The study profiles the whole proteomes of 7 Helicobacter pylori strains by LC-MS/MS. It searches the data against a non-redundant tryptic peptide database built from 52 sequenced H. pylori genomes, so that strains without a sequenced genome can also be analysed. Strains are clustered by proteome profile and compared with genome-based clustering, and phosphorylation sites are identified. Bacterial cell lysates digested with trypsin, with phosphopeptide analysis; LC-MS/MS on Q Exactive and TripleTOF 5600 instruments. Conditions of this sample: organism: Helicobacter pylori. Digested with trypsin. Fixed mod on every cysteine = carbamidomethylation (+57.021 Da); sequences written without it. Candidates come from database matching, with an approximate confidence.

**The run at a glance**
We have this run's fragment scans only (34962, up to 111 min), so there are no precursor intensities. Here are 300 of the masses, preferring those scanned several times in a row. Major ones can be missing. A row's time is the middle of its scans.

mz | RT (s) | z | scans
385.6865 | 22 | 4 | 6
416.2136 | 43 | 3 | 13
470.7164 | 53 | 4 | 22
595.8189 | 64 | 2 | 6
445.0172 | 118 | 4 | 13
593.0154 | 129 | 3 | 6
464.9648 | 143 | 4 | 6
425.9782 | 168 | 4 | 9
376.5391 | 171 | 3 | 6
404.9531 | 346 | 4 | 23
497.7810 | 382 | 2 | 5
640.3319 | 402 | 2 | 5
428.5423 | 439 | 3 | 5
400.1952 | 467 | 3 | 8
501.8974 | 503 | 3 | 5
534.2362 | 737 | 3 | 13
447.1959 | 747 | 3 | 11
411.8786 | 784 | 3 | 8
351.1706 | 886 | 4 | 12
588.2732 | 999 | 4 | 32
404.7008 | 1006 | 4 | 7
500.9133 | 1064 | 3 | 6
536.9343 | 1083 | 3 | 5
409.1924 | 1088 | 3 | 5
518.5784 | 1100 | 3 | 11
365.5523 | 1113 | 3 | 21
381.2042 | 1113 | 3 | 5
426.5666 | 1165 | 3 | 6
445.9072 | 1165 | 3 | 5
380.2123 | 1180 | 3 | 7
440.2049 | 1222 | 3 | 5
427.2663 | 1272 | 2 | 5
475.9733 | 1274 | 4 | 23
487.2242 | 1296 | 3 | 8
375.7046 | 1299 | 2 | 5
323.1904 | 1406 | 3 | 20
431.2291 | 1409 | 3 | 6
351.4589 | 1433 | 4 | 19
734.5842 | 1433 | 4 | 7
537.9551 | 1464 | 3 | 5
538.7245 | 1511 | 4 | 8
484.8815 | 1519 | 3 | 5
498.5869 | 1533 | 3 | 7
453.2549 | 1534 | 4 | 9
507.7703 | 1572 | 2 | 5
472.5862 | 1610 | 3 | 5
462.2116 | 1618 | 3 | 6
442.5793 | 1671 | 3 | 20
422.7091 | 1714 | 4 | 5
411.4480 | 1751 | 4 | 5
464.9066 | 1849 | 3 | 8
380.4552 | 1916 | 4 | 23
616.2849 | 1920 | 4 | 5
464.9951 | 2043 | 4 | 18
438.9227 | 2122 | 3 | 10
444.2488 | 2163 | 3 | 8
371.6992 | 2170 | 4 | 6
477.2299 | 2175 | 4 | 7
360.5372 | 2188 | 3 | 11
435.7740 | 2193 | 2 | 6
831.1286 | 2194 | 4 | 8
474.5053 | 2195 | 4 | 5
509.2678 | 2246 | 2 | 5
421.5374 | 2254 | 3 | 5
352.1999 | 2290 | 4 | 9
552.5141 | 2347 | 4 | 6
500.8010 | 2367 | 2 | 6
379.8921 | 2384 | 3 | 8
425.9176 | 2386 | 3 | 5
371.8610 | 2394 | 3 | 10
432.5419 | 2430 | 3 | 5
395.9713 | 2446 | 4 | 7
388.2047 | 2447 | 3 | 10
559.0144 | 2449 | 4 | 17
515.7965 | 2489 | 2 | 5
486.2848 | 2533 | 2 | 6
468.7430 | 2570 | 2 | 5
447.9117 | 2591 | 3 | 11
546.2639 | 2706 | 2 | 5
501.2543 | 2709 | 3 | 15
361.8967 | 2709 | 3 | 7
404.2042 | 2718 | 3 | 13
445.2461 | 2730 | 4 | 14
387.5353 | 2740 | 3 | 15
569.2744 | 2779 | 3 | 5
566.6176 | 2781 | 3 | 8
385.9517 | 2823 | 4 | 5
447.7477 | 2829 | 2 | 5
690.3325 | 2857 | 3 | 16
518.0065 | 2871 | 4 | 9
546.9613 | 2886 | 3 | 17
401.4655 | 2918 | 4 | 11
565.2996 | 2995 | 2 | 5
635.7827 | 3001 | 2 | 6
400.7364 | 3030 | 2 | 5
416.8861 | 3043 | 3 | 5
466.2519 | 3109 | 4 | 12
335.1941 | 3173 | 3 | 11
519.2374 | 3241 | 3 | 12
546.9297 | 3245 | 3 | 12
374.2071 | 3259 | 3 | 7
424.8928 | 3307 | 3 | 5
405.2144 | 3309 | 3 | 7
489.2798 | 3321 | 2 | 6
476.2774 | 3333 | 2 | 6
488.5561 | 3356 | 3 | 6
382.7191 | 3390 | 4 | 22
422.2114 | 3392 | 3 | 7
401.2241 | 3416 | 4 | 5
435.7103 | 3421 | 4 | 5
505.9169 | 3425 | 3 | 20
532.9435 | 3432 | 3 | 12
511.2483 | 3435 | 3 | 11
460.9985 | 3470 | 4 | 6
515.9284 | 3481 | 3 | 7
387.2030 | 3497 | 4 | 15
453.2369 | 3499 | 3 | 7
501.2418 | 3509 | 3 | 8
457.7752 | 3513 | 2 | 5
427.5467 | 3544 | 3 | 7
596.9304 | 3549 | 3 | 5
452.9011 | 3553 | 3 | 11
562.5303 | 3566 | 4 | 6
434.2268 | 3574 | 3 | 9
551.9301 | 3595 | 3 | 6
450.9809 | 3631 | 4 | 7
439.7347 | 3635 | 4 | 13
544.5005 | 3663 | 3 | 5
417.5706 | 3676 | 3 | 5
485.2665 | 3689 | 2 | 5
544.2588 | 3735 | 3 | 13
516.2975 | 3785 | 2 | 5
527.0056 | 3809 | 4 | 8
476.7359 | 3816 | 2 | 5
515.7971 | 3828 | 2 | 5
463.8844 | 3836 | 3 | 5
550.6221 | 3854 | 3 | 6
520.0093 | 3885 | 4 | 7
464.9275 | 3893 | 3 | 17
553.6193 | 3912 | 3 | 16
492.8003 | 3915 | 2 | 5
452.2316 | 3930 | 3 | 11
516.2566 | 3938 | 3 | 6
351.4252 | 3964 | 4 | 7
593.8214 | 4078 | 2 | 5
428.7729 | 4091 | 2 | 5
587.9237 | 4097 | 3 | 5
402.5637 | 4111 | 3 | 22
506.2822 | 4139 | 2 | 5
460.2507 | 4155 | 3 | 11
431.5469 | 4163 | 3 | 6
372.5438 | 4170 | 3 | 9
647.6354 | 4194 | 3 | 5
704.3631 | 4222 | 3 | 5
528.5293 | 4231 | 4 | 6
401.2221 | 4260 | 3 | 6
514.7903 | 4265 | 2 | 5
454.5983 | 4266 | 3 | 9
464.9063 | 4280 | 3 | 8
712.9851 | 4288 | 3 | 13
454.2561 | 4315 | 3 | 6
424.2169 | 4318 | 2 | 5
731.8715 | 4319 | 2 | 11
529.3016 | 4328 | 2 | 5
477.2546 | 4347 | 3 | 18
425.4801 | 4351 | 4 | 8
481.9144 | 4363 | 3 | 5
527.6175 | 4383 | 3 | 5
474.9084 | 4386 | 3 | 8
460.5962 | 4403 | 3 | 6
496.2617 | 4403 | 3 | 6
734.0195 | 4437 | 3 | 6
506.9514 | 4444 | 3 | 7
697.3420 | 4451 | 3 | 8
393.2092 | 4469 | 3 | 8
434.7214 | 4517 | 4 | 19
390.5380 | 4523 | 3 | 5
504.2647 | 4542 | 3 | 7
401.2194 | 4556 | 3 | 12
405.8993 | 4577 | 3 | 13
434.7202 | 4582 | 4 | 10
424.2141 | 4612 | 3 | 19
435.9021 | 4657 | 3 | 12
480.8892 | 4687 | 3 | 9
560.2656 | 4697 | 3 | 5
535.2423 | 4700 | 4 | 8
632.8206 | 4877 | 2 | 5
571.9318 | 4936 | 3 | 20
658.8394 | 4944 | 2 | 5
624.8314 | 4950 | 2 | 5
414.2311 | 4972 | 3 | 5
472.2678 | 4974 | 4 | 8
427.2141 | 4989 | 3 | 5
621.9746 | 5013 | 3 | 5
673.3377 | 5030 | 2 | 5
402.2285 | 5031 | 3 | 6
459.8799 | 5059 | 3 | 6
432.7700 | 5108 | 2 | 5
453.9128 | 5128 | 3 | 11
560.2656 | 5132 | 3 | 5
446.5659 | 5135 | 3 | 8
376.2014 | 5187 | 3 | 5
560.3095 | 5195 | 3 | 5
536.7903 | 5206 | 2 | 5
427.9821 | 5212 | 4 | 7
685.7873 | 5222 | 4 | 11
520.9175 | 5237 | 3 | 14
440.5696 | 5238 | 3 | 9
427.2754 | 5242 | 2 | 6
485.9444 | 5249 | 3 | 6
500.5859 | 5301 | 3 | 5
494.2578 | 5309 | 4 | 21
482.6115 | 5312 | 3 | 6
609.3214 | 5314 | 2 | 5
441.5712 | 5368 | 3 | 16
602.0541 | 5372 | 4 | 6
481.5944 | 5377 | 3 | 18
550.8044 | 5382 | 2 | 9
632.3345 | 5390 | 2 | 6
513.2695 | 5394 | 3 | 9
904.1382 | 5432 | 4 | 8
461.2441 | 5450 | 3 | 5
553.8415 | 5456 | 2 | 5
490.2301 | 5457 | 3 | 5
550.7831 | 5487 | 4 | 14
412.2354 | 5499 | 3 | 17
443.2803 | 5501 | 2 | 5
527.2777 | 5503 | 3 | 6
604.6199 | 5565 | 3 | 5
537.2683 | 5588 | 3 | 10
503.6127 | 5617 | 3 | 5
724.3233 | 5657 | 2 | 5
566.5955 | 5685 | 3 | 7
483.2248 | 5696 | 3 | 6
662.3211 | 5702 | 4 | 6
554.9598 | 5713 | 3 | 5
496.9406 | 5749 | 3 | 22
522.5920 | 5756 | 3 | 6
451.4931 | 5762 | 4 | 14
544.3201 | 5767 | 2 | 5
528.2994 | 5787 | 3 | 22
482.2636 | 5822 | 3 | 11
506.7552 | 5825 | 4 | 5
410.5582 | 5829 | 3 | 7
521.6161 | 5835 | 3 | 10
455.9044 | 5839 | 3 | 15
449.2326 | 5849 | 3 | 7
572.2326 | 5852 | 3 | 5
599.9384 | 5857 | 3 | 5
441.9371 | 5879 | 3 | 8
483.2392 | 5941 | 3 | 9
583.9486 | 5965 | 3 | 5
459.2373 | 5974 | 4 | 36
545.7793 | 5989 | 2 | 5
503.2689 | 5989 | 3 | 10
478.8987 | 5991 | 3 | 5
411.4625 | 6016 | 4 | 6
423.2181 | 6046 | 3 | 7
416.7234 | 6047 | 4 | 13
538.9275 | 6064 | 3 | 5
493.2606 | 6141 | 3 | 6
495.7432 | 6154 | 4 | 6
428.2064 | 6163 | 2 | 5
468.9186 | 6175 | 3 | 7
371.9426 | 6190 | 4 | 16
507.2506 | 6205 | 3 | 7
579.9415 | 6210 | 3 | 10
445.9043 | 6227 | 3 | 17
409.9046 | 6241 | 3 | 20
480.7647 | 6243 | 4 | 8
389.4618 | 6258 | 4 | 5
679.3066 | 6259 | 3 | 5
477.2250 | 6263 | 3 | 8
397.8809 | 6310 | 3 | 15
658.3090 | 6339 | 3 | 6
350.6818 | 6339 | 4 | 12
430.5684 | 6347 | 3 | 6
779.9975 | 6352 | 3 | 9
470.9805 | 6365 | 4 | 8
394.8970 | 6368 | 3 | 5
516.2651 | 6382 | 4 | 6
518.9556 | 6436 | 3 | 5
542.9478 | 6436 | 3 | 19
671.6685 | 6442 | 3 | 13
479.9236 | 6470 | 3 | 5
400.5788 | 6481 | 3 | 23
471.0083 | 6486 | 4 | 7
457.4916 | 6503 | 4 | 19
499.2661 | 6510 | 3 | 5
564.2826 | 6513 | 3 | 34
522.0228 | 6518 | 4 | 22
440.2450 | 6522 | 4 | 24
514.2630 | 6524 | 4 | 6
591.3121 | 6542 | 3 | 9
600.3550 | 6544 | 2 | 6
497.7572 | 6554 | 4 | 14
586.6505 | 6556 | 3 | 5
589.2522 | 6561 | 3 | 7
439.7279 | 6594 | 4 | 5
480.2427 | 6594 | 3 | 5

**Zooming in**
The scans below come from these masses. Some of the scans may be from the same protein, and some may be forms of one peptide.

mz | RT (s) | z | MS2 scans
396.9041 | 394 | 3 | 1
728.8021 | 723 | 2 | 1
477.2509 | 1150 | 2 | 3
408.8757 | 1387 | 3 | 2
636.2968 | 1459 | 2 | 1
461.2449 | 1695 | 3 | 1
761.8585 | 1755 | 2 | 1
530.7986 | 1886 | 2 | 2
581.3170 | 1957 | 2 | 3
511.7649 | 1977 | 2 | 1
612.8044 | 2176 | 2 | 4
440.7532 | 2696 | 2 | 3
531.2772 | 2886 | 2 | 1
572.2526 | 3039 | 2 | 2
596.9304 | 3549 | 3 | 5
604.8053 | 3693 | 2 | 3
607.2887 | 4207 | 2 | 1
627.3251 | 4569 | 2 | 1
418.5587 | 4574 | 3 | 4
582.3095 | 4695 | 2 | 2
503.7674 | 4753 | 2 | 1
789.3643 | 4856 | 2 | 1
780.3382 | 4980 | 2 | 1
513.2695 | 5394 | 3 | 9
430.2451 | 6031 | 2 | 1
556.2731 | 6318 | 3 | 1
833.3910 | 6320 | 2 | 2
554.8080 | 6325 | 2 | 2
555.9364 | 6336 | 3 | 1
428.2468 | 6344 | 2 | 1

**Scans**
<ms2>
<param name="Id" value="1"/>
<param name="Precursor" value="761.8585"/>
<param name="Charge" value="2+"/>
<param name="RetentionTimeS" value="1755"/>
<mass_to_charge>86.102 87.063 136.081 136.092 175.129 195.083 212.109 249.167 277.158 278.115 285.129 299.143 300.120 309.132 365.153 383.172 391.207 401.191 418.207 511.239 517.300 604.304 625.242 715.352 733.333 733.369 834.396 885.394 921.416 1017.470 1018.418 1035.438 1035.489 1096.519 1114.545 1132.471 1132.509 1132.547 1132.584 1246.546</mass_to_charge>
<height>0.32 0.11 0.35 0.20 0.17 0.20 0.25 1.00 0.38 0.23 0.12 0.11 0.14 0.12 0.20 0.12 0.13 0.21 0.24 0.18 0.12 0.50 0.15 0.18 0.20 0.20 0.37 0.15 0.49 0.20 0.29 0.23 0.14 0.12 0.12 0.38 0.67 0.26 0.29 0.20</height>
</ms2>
Assignments: 277.16 (b(2)) | 418.21 (y(3)) | 604.30 (y(5)) | 834.40 (y(7)) | 921.42 (y(8)) | 1017.47 (y(9)-H2O) | 1035.49 (y(9)) | 1132.51 (y(10)) | 1246.55 (y(11))
Ranked matches:
#1 IYNPNSTESVNER - 0.99
Protein: Ribonucleoside-diphosphate reductase subunit beta (nrdB, P55983)

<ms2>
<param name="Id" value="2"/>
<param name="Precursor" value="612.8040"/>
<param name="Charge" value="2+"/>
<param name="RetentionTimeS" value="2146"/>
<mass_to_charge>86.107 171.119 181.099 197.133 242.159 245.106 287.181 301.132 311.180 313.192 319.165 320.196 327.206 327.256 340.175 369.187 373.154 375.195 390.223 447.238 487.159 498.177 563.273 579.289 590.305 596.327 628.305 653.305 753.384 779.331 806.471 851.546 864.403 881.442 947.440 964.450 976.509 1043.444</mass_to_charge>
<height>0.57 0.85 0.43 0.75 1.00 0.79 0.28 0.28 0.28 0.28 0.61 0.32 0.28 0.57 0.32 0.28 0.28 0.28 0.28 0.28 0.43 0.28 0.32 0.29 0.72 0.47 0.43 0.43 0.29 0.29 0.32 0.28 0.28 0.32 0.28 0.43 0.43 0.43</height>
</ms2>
Assignments: 197.13 (b(2)) | 319.17 (y(3)) | 563.27 (y(10)^2) | 753.38 (y(7)) | 864.40 (y(8)-NH3) | 881.44 (y(8))
Ranked matches:
#1 VPM[+15.9949]QYTVAGDK - 0.99
Protein: Polyisoprenoid-binding protein (F7218_01010, A0A0L0QDQ7)

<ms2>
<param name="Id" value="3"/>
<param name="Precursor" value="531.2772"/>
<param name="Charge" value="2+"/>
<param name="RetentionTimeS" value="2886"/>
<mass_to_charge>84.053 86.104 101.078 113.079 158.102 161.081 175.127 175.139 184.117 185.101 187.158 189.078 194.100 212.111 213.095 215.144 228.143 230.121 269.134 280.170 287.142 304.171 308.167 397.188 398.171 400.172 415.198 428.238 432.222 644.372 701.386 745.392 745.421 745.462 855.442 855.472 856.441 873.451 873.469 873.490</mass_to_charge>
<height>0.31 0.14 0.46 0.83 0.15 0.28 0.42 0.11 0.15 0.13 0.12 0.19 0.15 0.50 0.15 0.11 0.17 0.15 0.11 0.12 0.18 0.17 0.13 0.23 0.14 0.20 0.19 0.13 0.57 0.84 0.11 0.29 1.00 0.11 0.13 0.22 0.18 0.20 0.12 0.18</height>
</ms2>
Assignments: 400.17 (b(4)-H2O) | 415.20 (y(3)-NH3) | 428.24 (y(7)-H2O^2) | 432.22 (y(3)) | 644.37 (y(5)) | 745.42 (y(6)) | 855.47 (y(7)-H2O) | 856.44 (y(7)-NH3) | 873.47 (y(7))
Ranked matches:
#1 GMQTIVQER - 0.99
Protein: a variant or close relative of Arginase (A0A6F8E8G8)

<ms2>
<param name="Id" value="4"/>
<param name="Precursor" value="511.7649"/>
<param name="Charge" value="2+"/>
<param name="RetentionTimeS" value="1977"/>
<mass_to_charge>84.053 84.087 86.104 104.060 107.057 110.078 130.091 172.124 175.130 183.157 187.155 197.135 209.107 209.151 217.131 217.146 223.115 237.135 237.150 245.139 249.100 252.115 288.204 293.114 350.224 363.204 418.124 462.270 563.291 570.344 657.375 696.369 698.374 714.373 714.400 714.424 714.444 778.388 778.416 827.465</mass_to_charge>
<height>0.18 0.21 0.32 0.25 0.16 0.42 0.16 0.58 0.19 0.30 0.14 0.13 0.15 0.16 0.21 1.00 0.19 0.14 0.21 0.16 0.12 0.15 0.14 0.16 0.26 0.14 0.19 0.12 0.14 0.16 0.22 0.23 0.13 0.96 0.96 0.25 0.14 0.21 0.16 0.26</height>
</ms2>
Assignments: 288.20 (y(2)) | 563.29 (y(4)) | 778.39 (y(7))
Ranked matches:
#1 MLGSAQM[+15.9949]IR - 0.90
Protein: Ribonucleoside-diphosphate reductase subunit beta (nrdB, P55983)

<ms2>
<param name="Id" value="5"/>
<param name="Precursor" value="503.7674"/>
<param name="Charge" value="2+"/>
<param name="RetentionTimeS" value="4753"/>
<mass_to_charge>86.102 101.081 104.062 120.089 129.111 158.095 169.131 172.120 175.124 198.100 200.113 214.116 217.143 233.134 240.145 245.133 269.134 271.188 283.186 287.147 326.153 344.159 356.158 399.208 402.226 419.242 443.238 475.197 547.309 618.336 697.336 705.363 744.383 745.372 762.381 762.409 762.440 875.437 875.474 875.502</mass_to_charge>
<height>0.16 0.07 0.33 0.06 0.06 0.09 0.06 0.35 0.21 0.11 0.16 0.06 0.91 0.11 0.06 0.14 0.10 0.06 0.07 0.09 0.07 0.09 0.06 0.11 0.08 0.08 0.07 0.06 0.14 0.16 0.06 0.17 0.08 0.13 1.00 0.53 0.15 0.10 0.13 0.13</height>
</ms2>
Assignments: 129.11 (immonium R) | 158.10 (y(1)-NH3) | 245.13 (b(2)) | 419.24 (y(3)) | 547.31 (y(4)) | 618.34 (y(5)) | 705.36 (y(6)) | 744.38 (y(7)-H2O) | 745.37 (y(7)-NH3) | 762.38 (y(7)) | 875.47 (y(8))
Ranked matches:
#1 MLGSAQMIR - 0.99
Protein: Ribonucleoside-diphosphate reductase subunit beta (nrdB, P55983)

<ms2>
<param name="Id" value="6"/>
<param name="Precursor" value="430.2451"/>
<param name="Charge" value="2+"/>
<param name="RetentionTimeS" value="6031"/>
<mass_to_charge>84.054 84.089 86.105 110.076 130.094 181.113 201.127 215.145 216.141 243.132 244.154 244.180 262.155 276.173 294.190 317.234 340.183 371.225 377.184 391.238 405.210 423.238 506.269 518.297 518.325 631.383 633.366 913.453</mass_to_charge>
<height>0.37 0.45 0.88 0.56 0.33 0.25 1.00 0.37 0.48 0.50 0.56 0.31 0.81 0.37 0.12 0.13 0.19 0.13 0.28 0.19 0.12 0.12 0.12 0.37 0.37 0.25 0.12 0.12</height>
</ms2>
Assignments: nothing assigned
Ranked matches: no peptide assigned

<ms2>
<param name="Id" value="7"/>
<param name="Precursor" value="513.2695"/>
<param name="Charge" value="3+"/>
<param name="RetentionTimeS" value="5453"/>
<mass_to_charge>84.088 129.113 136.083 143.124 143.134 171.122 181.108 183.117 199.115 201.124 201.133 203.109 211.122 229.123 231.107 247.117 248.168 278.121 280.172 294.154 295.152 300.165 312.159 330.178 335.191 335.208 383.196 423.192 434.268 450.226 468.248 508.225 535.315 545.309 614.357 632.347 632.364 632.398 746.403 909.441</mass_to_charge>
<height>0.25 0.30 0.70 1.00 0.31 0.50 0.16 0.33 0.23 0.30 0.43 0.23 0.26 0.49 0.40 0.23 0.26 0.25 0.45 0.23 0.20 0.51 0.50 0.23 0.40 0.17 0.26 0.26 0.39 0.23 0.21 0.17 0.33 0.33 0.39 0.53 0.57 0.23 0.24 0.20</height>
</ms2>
Assignments: 335.19 (y(3)) | 434.27 (y(4)) | 535.32 (y(5)) | 614.36 (y(6)-H2O) | 632.36 (y(6)) | 746.40 (y(7))
Ranked matches:
#1 AVEVTEYNPTVSTK - 0.90
Protein: a variant or close relative of Arginase (A0A6F8E8G8)

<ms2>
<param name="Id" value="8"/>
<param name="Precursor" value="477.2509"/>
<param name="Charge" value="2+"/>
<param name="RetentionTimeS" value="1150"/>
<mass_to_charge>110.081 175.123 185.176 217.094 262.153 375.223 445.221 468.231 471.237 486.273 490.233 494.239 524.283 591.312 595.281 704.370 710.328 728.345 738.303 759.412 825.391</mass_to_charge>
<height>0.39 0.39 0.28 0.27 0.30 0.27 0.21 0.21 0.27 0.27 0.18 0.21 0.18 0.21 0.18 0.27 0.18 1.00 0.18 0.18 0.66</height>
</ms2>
Assignments: 262.15 (y(2)) | 494.24 (y(4)) | 710.33 (y(6)-H2O) | 728.35 (y(6)) | 825.39 (y(7))
Ranked matches:
#1 KPSFTMSR - 0.99
Protein: Arginase (A0A6F8E8G8)

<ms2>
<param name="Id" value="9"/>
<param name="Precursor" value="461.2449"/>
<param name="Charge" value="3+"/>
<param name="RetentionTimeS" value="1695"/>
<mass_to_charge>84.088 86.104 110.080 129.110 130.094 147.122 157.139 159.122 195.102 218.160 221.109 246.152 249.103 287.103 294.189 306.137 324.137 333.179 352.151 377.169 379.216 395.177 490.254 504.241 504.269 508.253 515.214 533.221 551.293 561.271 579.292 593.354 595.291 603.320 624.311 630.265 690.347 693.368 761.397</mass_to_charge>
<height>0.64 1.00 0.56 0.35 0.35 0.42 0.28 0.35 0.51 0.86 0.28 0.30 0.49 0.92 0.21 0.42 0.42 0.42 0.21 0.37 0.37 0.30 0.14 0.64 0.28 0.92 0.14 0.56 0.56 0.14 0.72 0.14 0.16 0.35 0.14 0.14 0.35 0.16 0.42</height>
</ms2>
Assignments: 287.10 (int. GND) | 333.18 (y(3)) | 504.24 (y(5)) | 508.25 (b(5)) | 579.29 (b(6)) | 603.32 (y(6)) | 690.35 (y(7)) | 761.40 (b(8)-H2O)
Ranked matches:
#1 ALEHGAISVGNDAK - 0.90
Protein: Motility associated factor glycosyltransferase family protein (F7218_01795, A0A7K1NYX0)

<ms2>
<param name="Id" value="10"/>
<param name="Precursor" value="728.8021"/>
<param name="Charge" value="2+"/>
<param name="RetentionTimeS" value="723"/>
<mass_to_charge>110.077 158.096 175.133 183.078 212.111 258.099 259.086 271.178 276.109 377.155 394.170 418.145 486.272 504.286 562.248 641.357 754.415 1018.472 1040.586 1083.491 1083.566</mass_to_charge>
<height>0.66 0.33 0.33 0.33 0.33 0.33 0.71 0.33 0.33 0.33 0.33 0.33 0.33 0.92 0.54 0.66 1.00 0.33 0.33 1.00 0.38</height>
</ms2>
Assignments: nothing assigned
Ranked matches: unknown

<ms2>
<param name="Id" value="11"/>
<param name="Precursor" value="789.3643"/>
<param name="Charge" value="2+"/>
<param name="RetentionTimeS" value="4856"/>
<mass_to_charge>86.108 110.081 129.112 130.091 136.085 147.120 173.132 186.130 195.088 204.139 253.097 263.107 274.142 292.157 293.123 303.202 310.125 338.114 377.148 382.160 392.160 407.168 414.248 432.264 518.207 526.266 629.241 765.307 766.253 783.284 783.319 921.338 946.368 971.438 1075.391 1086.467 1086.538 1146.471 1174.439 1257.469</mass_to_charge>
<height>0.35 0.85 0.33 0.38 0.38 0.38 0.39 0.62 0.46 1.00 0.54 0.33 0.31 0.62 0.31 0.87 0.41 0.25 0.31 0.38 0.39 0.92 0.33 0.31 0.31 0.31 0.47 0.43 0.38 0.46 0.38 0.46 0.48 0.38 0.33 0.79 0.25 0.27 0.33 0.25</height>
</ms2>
Assignments: 303.20 (y(3)) | 971.44 (y(8)) | 1086.47 (y(9)) | 1146.47 (b(10))
Ranked matches:
#1 VTPGHDFNDYEVGK - 0.90
Protein: Valine--tRNA ligase (valS, A0ABD7CD51)

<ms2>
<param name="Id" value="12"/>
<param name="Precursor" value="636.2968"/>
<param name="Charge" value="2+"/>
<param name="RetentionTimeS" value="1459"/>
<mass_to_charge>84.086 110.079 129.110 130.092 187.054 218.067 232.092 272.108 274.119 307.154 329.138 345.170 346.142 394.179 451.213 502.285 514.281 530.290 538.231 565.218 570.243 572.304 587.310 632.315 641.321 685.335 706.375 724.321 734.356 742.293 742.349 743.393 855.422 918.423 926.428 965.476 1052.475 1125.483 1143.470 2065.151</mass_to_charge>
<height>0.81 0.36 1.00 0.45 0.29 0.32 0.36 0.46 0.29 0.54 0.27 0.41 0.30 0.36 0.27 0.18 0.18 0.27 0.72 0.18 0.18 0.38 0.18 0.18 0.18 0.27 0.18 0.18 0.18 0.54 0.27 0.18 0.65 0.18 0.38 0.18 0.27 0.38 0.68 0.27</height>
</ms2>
Assignments: 232.09 (int. SGS) | 394.18 (y(3)) | 538.23 (y(5)) | 724.32 (y(7)-H2O) | 734.36 (b(7)) | 926.43 (y(9)) | 1125.48 (b(11)) | 1143.47 (y(11))
Ranked matches:
#1 KGCALGFSGSCK - 0.90
Protein: Beta-lactamase (HG562_00750, A0AAE7P5W5)

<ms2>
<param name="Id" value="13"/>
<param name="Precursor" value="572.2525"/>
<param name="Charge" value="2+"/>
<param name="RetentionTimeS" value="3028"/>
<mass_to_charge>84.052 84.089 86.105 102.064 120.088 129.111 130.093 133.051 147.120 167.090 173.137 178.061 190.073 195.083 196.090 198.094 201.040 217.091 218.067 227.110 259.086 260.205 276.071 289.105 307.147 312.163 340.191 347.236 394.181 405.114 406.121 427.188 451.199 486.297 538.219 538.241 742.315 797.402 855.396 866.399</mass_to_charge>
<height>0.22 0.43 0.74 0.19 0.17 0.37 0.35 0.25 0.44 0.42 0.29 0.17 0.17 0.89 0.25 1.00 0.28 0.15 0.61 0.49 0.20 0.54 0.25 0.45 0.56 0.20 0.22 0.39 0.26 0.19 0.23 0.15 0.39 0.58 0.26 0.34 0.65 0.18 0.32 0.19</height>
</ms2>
Assignments: 307.15 (y(2)) | 394.18 (y(3)) | 451.20 (y(4)) | 538.22 (y(5)) | 742.32 (y(7)) | 855.40 (y(8))
Ranked matches:
#1 GCALGFSGSCK - 0.99
Protein: Beta-lactamase (HG562_00750, A0AAE7P5W5)

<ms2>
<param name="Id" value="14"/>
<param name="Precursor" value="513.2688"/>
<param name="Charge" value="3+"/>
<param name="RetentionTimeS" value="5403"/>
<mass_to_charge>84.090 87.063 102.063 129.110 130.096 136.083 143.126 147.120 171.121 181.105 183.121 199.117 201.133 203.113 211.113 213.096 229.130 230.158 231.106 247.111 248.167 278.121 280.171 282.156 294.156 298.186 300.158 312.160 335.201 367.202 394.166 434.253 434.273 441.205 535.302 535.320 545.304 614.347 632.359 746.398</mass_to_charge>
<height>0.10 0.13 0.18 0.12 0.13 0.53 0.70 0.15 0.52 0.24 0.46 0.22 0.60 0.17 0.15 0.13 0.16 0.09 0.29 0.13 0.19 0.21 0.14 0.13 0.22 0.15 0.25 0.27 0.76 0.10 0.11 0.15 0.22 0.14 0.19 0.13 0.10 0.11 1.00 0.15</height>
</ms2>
Same precursor as scan 7. Shared peaks include scan 7's y(5), y(6) and y(7).
Assignments: 300.16 (b(3)) | 434.25 (y(4)) | 535.30 (y(5)) | 614.35 (y(6)-H2O) | 632.36 (y(6)) | 746.40 (y(7))
Ranked matches:
#1 AVEVTEYNPTVSTK - 0.90
Protein: a variant or close relative of Arginase (A0A6F8E8G8)

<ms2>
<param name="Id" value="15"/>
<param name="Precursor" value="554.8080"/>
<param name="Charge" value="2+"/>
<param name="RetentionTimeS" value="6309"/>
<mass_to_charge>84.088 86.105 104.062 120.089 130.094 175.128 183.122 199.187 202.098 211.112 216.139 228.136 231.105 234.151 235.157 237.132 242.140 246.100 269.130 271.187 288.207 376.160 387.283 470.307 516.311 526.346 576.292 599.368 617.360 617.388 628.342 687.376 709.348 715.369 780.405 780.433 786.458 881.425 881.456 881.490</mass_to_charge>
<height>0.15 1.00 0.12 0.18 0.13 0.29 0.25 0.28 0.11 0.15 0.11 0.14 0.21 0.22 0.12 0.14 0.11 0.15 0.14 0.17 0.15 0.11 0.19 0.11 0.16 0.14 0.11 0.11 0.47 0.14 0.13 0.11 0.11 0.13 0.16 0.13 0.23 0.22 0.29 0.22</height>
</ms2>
Assignments: 228.14 (b(2)) | 288.21 (y(2)) | 516.31 (y(4)) | 617.36 (y(5)) | 780.43 (y(6)) | 881.46 (y(7))
Ranked matches:
#1 LNTYTEVLR - 0.99
Protein: Uncharacterized MscS family protein jhp_0969 (jhp_0969, Q9ZKG7) (or a close relative)

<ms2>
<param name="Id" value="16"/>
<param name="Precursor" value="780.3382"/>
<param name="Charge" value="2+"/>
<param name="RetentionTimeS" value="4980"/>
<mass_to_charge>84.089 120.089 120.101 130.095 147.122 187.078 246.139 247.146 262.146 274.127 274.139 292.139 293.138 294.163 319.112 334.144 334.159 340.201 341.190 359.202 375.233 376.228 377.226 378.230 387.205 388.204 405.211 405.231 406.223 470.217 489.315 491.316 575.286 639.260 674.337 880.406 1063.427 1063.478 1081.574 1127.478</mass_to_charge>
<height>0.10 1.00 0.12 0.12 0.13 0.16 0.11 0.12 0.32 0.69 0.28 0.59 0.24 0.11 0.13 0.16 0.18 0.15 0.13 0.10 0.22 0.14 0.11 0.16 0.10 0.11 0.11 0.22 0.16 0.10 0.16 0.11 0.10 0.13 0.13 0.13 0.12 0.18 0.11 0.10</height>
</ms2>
Assignments: 334.14 (b(3)) | 639.26 (y(5)) | 674.34 (y(6)-CH4SO) | 880.41 (y(8)) | 1063.48 (y(10)-CH4SO) | 1127.48 (y(10))
Ranked matches:
#1 GEFVSCAAVSEEM[+15.9949]K - 0.90
Protein: Aminotransferase (HPATCC43504_00870, A0AAD1DEH0)

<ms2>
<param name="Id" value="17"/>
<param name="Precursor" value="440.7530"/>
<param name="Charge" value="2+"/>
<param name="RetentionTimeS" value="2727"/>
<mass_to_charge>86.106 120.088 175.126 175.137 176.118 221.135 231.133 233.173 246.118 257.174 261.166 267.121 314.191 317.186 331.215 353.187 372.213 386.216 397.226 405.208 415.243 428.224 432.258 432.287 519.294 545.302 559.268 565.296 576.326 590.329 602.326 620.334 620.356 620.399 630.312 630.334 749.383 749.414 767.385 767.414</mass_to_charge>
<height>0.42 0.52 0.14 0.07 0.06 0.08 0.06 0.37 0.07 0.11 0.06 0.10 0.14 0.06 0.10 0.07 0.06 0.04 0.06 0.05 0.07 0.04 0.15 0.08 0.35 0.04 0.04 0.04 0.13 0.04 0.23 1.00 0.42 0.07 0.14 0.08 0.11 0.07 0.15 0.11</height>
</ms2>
Assignments: 261.17 (b(2)) | 314.19 (y(3)-NH3) | 331.22 (y(3)) | 432.26 (y(4)) | 519.29 (y(5)) | 602.33 (y(6)-H2O) | 620.33 (y(6)) | 749.38 (y(7)-H2O) | 767.41 (y(7))
Ranked matches:
#1 LFTSTGVR - 0.99
Protein: Arginase (A0A6F8E8G8)

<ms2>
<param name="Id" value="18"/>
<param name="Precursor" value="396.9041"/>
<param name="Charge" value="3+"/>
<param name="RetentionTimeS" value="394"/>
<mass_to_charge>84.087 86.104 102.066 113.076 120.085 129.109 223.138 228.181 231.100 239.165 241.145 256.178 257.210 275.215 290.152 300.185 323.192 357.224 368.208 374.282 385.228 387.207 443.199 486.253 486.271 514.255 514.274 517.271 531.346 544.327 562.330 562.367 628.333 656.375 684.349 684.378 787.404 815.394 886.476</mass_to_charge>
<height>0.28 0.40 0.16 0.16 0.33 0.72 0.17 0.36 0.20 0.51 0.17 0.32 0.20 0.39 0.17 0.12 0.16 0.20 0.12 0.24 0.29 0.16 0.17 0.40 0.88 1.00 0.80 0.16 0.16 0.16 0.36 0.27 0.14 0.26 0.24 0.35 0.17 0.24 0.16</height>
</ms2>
Assignments: 228.18 (a(2)) | 256.18 (b(2)) | 357.22 (a(3)) | 374.28 (y(3)) | 514.26 (b(4)) | 562.33 (y(5)) | 684.38 (b(6)) | 787.40 (a(7)) | 815.39 (b(7))
Ranked matches:
#1 VREELGMVKK - 0.90
Protein: LPP20 lipoprotein (lpp20, P0A0V0)

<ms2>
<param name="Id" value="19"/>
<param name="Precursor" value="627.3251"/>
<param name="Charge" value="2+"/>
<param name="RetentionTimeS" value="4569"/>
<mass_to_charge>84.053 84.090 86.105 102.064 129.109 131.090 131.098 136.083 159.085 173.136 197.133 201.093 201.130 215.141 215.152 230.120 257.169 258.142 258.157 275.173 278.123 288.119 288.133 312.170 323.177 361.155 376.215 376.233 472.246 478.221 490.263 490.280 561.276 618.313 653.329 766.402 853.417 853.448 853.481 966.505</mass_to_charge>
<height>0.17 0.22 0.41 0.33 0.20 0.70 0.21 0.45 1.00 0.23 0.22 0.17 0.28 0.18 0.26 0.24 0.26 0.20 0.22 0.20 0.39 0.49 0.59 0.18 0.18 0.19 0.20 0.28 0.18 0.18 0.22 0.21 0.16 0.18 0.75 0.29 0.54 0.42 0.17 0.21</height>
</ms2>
Assignments: 258.14 (y(2)-NH3) | 275.17 (y(2)) | 288.12 (b(3)) | 376.22 (y(3)) | 472.25 (y(4)-H2O) | 490.26 (y(4)) | 618.31 (p-H2O^2) | 653.33 (y(5)) | 766.40 (y(6)) | 853.45 (y(7))
Ranked matches:
#1 SAEISLYNTQK - 0.99
Protein: Uncharacterized MscS family protein jhp_0969 (jhp_0969, Q9ZKG7) (or a close relative)

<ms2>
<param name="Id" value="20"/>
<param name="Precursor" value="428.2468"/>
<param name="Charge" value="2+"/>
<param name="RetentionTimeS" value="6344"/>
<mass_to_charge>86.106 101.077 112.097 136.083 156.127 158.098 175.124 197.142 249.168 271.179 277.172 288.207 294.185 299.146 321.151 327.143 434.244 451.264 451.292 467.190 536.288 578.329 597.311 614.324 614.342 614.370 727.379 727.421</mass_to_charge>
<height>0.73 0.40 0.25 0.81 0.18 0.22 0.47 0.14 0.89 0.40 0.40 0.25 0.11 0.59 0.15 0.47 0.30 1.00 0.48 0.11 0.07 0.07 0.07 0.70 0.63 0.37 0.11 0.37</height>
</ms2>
Assignments: 271.18 (y(2)-NH3) | 288.21 (y(2)) | 434.24 (y(3)-NH3) | 451.26 (y(3)) | 597.31 (y(4)-NH3) | 614.32 (y(4)) | 727.42 (y(5))
Ranked matches:
#1 GALYYIR - 0.98
Protein: Valine--tRNA ligase (valS, A0ABD7CD51)

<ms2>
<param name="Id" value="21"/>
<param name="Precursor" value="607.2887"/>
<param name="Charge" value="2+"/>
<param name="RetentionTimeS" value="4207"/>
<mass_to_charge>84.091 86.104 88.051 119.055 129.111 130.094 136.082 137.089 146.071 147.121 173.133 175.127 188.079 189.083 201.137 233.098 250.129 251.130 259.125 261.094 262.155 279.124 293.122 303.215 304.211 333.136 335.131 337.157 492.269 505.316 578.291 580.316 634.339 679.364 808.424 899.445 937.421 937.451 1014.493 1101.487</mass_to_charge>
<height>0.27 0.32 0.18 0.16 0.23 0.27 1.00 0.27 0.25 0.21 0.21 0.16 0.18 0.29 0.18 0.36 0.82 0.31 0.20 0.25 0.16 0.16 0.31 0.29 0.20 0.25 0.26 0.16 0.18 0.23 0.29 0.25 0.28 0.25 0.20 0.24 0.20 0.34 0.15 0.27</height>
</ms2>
Assignments: nothing assigned
Ranked matches: unassigned

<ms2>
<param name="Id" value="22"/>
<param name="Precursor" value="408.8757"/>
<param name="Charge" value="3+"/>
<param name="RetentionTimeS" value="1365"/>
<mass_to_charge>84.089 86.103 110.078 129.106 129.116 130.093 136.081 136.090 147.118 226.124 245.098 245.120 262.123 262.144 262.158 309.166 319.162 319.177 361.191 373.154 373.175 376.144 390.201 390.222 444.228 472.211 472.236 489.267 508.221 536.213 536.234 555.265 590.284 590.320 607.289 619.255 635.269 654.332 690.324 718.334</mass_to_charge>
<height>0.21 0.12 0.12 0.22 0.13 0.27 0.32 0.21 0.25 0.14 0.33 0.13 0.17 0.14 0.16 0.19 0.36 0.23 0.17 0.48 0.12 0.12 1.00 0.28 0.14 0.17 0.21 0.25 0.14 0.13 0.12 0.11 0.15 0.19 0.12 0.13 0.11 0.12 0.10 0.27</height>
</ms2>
Assignments: 262.14 (y(2)) | 319.16 (y(3)) | 373.15 (int. PM[+15.9949]Q) | 373.18 (y(4)-NH3) | 390.20 (y(4)) | 472.24 (y(5)-NH3) | 489.27 (y(5)) | 590.32 (y(6)) | 718.33 (b(6)-H2O)
Ranked matches:
#1 VPM[+15.9949]QYTVAGDK - 0.99
Protein: Polyisoprenoid-binding protein (F7218_01010, A0A0L0QDQ7)

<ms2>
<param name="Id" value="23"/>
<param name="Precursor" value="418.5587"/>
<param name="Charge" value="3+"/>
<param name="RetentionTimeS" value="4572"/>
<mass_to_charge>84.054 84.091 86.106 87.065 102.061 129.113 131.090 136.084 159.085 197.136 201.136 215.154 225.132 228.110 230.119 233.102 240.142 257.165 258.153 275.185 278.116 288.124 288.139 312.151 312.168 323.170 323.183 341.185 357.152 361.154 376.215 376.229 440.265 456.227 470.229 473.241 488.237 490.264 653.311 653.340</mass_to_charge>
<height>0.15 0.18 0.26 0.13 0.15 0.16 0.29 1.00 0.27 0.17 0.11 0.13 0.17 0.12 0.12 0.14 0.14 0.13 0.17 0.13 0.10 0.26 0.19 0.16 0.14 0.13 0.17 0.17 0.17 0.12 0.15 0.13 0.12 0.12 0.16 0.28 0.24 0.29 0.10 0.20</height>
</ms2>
Same neutral mass as scan 19, in a different charge state and at about the same time. Shared peaks include that scan's b(3), y(3) and y(4).
Assignments: 288.12 (b(3)) | 376.22 (y(3)) | 470.23 (b(5)-H2O) | 473.24 (y(4)-NH3) | 488.24 (b(5)) | 490.26 (y(4))
Ranked matches:
#1 SAEISLYNTQK - 0.90
Protein: Uncharacterized MscS family protein jhp_0969 (jhp_0969, Q9ZKG7) (or a close relative)

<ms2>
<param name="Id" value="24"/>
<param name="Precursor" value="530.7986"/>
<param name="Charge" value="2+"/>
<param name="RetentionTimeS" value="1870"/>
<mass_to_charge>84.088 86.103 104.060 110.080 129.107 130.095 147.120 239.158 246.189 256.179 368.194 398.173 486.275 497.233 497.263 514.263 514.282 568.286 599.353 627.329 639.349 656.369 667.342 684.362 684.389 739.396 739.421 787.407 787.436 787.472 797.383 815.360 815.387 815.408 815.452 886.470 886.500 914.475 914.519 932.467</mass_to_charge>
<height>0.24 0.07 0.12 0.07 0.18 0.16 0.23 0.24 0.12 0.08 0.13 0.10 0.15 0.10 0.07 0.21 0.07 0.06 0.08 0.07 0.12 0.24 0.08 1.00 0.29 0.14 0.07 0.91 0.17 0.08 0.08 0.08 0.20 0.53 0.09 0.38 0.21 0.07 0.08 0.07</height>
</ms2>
Relative to scan 18, the neutral mass is about 128.11 Da lighter. Recurring here: scan 18's b(2), b(4), b(6) and b(7).
Assignments: 256.18 (b(2)) | 368.19 (b(3)-NH3) | 497.23 (b(4)-NH3) | 514.26 (b(4)) | 656.37 (a(6)) | 667.34 (b(6)-NH3) | 684.36 (b(6)) | 787.41 (y(7)-H2O) | 815.41 (b(7)) | 914.48 (b(8))
Ranked matches:
#1 VREELGMVK - 0.95
Protein: LPP20 lipoprotein (lpp20, P0A0V0)

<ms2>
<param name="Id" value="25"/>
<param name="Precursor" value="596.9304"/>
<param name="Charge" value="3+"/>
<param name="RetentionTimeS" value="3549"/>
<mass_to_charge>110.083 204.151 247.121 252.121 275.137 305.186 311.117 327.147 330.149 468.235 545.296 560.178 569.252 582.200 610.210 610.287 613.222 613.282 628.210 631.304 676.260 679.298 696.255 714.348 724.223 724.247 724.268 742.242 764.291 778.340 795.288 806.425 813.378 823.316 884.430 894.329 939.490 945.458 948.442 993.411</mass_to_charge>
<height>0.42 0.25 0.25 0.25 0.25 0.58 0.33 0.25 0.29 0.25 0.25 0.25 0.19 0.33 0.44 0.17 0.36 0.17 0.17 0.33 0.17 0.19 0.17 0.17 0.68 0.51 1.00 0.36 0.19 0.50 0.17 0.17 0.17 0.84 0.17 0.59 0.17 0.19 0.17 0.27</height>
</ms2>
Assignments: 628.21 (b(6)) | 631.30 (y(5)) | 724.25 (b(7)-H2O) | 778.34 (y(6)) | 823.32 (b(8)-H2O) | 948.44 (y(8)) | 993.41 (b(10)-H2O)
Ranked matches:
#1 EGSGCHNVAVM[+15.9949]YYTGK - 0.90
Protein: Beta-lactamase (HG562_00750, A0AAE7P5W5)

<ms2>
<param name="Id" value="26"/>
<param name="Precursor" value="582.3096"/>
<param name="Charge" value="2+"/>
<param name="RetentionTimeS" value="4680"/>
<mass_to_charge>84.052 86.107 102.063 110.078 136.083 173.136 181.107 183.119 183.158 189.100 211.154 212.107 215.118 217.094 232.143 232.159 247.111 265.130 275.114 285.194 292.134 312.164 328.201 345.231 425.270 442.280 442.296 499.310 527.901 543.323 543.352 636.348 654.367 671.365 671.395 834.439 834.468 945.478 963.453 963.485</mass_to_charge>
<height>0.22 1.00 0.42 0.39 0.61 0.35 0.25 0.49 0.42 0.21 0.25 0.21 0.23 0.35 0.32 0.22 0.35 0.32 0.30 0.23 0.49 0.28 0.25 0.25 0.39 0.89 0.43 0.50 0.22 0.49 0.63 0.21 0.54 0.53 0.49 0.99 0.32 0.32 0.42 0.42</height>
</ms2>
Assignments: 215.12 (y(2)-NH3) | 232.14 (y(2)) | 328.20 (y(3)-NH3) | 345.23 (y(3)) | 442.28 (y(4)) | 543.32 (y(5)) | 654.37 (y(6)-NH3) | 671.40 (y(6)) | 834.44 (y(7)) | 945.48 (y(8)-H2O) | 963.49 (y(8))
Ranked matches:
#1 LSEYQTPLGR - 0.99
Protein: Valine--tRNA ligase (valS, A0ABD7CD51)

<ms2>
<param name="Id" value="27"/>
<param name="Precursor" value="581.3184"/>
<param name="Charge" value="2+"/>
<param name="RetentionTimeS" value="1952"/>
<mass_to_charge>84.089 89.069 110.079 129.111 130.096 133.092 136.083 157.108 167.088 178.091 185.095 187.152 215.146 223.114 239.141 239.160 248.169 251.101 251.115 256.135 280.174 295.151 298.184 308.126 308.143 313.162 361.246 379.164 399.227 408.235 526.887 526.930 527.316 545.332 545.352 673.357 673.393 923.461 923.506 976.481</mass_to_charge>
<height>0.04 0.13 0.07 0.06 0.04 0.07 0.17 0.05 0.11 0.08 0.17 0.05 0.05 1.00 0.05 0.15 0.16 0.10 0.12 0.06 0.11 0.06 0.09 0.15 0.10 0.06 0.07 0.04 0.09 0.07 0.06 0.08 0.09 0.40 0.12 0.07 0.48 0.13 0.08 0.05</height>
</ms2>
Assignments: 157.11 (y(1)-H2O) | 673.36 (b(6))
Ranked matches:
#1 KEISQSLNSR - 0.40
Protein: Lipopolysaccharide heptosyltransferase 1 (waaC, A0A7Z6SRQ8), if the peptide is right

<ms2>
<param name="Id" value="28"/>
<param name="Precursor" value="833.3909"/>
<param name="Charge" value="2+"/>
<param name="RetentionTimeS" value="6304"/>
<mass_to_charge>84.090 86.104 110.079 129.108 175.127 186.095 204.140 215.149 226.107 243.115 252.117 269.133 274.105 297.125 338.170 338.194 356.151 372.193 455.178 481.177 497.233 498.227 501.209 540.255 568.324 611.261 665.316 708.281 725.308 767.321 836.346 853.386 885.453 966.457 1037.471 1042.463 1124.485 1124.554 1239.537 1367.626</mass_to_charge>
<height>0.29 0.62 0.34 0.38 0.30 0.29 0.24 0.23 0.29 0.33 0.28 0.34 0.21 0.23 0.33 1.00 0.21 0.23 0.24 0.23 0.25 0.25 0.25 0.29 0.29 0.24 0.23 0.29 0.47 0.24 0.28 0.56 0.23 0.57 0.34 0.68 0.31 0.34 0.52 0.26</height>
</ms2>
Assignments: 274.11 (int. ADS) | 708.28 (y(6)-NH3) | 725.31 (y(6)) | 836.35 (y(7)-NH3) | 853.39 (y(7)) | 966.46 (y(8)) | 1124.55 (y(10)) | 1239.54 (y(11)) | 1367.63 (y(13))
Ranked matches:
#1 IANGADSALQNASDYR - 0.90
Protein: Uncharacterized MscS family protein jhp_0969 (jhp_0969, Q9ZKG7)

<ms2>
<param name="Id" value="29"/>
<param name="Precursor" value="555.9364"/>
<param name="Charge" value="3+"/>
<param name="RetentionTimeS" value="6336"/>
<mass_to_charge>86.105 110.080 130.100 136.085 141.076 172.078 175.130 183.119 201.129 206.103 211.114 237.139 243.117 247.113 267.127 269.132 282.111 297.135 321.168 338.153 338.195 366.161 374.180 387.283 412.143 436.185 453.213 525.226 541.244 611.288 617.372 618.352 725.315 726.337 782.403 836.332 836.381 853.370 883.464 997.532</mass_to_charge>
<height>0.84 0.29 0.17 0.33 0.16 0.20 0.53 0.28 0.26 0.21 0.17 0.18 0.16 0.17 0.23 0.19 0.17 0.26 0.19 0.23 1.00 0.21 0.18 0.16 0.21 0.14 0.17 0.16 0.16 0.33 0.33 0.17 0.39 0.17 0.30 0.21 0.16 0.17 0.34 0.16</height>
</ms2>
Assignments: 297.14 (y(5)-H2O^2) | 436.19 (y(3)-NH3) | 453.21 (y(3)) | 525.23 (b(6)-NH3) | 611.29 (y(5)) | 725.32 (y(6)) | 853.37 (y(7))
Ranked matches:
#1 IANGADSALQNASDYR - 0.90
Protein: Uncharacterized MscS family protein jhp_0969 (jhp_0969, Q9ZKG7)

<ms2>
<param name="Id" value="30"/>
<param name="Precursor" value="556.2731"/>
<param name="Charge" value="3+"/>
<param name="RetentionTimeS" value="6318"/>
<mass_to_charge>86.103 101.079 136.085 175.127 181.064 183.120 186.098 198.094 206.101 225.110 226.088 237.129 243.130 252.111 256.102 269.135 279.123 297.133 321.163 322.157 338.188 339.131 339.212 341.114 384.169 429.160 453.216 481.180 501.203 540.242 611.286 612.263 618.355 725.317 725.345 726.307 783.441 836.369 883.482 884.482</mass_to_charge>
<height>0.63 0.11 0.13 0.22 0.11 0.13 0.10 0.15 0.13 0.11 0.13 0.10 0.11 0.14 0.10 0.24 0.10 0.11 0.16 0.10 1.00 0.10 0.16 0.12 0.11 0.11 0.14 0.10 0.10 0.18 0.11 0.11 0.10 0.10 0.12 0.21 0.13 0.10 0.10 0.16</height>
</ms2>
Assignments: 297.13 (y(5)-H2O^2) | 321.16 (y(2)-NH3) | 338.19 (y(2)) | 453.22 (y(3)) | 540.24 (y(4)) | 611.29 (y(5)) | 612.26 (b(7)-NH3) | 725.32 (y(6)) | 836.37 (y(7)-NH3)
Ranked matches:
#1 IANGADSALQNASDYR as its M+1 isotope - 0.75
#2 IANGADSALQSVSDYR - 0.15
Protein: Uncharacterized MscS family protein jhp_0969 (jhp_0969, Q9ZKG7), if the peptide is right

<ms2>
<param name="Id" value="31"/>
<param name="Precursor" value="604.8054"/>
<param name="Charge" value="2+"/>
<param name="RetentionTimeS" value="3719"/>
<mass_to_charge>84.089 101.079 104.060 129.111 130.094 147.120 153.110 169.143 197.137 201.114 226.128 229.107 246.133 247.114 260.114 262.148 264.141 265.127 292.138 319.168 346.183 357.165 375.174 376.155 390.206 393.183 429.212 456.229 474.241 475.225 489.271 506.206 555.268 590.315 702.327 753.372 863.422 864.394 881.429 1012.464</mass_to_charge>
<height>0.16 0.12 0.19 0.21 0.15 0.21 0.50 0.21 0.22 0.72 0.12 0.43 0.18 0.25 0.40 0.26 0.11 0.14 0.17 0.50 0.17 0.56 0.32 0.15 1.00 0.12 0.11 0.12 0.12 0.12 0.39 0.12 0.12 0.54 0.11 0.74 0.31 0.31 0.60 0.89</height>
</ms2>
Compared with scan 2, the neutral mass is about 16.00 Da lighter. Recurring here: that scan's y(7) and y(8). Shifted by that mass, divided by the ion's charge: that scan's y(10)^2 to 555.27.
Assignments: 390.21 (y(4)) | 456.23 (b(4)) | 489.27 (y(5)) | 555.27 (y(10)^2) | 590.32 (y(6)) | 702.33 (b(6)-H2O) | 753.37 (y(7)) | 863.42 (y(8)-H2O) | 864.39 (y(8)-NH3) | 881.43 (y(8)) | 1012.46 (y(9))
Ranked matches:
#1 VPMQYTVAGDK - 0.99
Protein: Polyisoprenoid-binding protein (F7218_01010, A0A0L0QDQ7)

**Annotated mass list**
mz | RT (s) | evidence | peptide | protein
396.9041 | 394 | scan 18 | VREELGMVKK | lpp20
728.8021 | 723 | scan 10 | unknown | -
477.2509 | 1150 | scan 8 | KPSFTMSR | Arginase (A0A6F8E8G8)
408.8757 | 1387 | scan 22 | VPM[+15.9949]QYTVAGDK | Polyisoprenoid-binding protein (A0A0L0QDQ7)
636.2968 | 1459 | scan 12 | KGCALGFSGSCK | Beta-lactamase (A0AAE7P5W5)
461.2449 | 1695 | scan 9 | ALEHGAISVGNDAK | Motility associated factor glycosyltransferase family protein (A0A7K1NYX0)
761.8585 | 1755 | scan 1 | IYNPNSTESVNER | nrdB
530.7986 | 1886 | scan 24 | VREELGMVK | lpp20
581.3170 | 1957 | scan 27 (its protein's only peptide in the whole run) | KEISQSLNSR (only a guess) | waaC, if the peptide is right (rests on one peptide)
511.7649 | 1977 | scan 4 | MLGSAQM[+15.9949]IR | nrdB
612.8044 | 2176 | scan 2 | VPM[+15.9949]QYTVAGDK | Polyisoprenoid-binding protein (A0A0L0QDQ7)
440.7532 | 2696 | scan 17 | LFTSTGVR | Arginase (A0A6F8E8G8)
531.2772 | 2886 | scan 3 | GMQTIVQER | a variant or close relative of Arginase (A0A6F8E8G8)
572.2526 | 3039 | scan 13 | GCALGFSGSCK | Beta-lactamase (A0AAE7P5W5)
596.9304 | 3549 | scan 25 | EGSGCHNVAVM[+15.9949]YYTGK | Beta-lactamase (A0AAE7P5W5)
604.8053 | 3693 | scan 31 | VPMQYTVAGDK | Polyisoprenoid-binding protein (A0A0L0QDQ7)
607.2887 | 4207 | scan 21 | unknown | -
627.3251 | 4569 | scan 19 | SAEISLYNTQK | jhp_0969 (or a close relative)
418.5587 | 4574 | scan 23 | SAEISLYNTQK | jhp_0969 (or a close relative)
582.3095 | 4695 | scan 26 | LSEYQTPLGR | valS
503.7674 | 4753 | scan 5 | MLGSAQMIR | nrdB
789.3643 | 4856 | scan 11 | VTPGHDFNDYEVGK | valS
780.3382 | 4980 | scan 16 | GEFVSCAAVSEEM[+15.9949]K | Aminotransferase (A0AAD1DEH0)
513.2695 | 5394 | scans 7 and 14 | AVEVTEYNPTVSTK | a variant or close relative of Arginase (A0A6F8E8G8)
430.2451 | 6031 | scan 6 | unknown | -
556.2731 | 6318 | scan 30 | IANGADSALQNASDYR as its M+1 isotope (uncertain) | jhp_0969, if the peptide is right
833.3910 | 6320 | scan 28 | IANGADSALQNASDYR | jhp_0969
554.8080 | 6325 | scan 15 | LNTYTEVLR | jhp_0969 (or a close relative)
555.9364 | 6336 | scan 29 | IANGADSALQNASDYR | jhp_0969
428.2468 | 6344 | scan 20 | GALYYIR | valS

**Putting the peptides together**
- Scans 1, 4 and 5: 2 peptides of Ribonucleoside-diphosphate reductase subunit beta (nrdB, P55983). These scans cover residues 8-20 and 205-213 of its 341 residues.
- Scans 3, 7, 8, 14 and 17: 4 peptides of Arginase (A0A6F8E8G8) or of its close relatives.
- Scans 11, 20 and 26: 3 peptides of Valine--tRNA ligase (valS, A0ABD7CD51). These scans cover residues 200-206, 277-290 and 605-614 of its 872 residues.
- Scans 12, 13 and 25: 3 peptides of Beta-lactamase (HG562_00750, A0AAE7P5W5). These scans cover residues 239-254 and 269-280 of its 305 residues.
- Scans 15, 19, 23, 28 and 29: 3 peptides of Uncharacterized MscS family protein jhp_0969 (jhp_0969, Q9ZKG7). These scans cover residues 55-65, 191-199 and 515-530 of its 623 residues. 2 of the peptides could also come from a close relative. Scan 30 may belong here too.
- Scans 18 and 24: 2 peptides of LPP20 lipoprotein (lpp20, P0A0V0). These scans cover residues 166-175 of its 175 residues.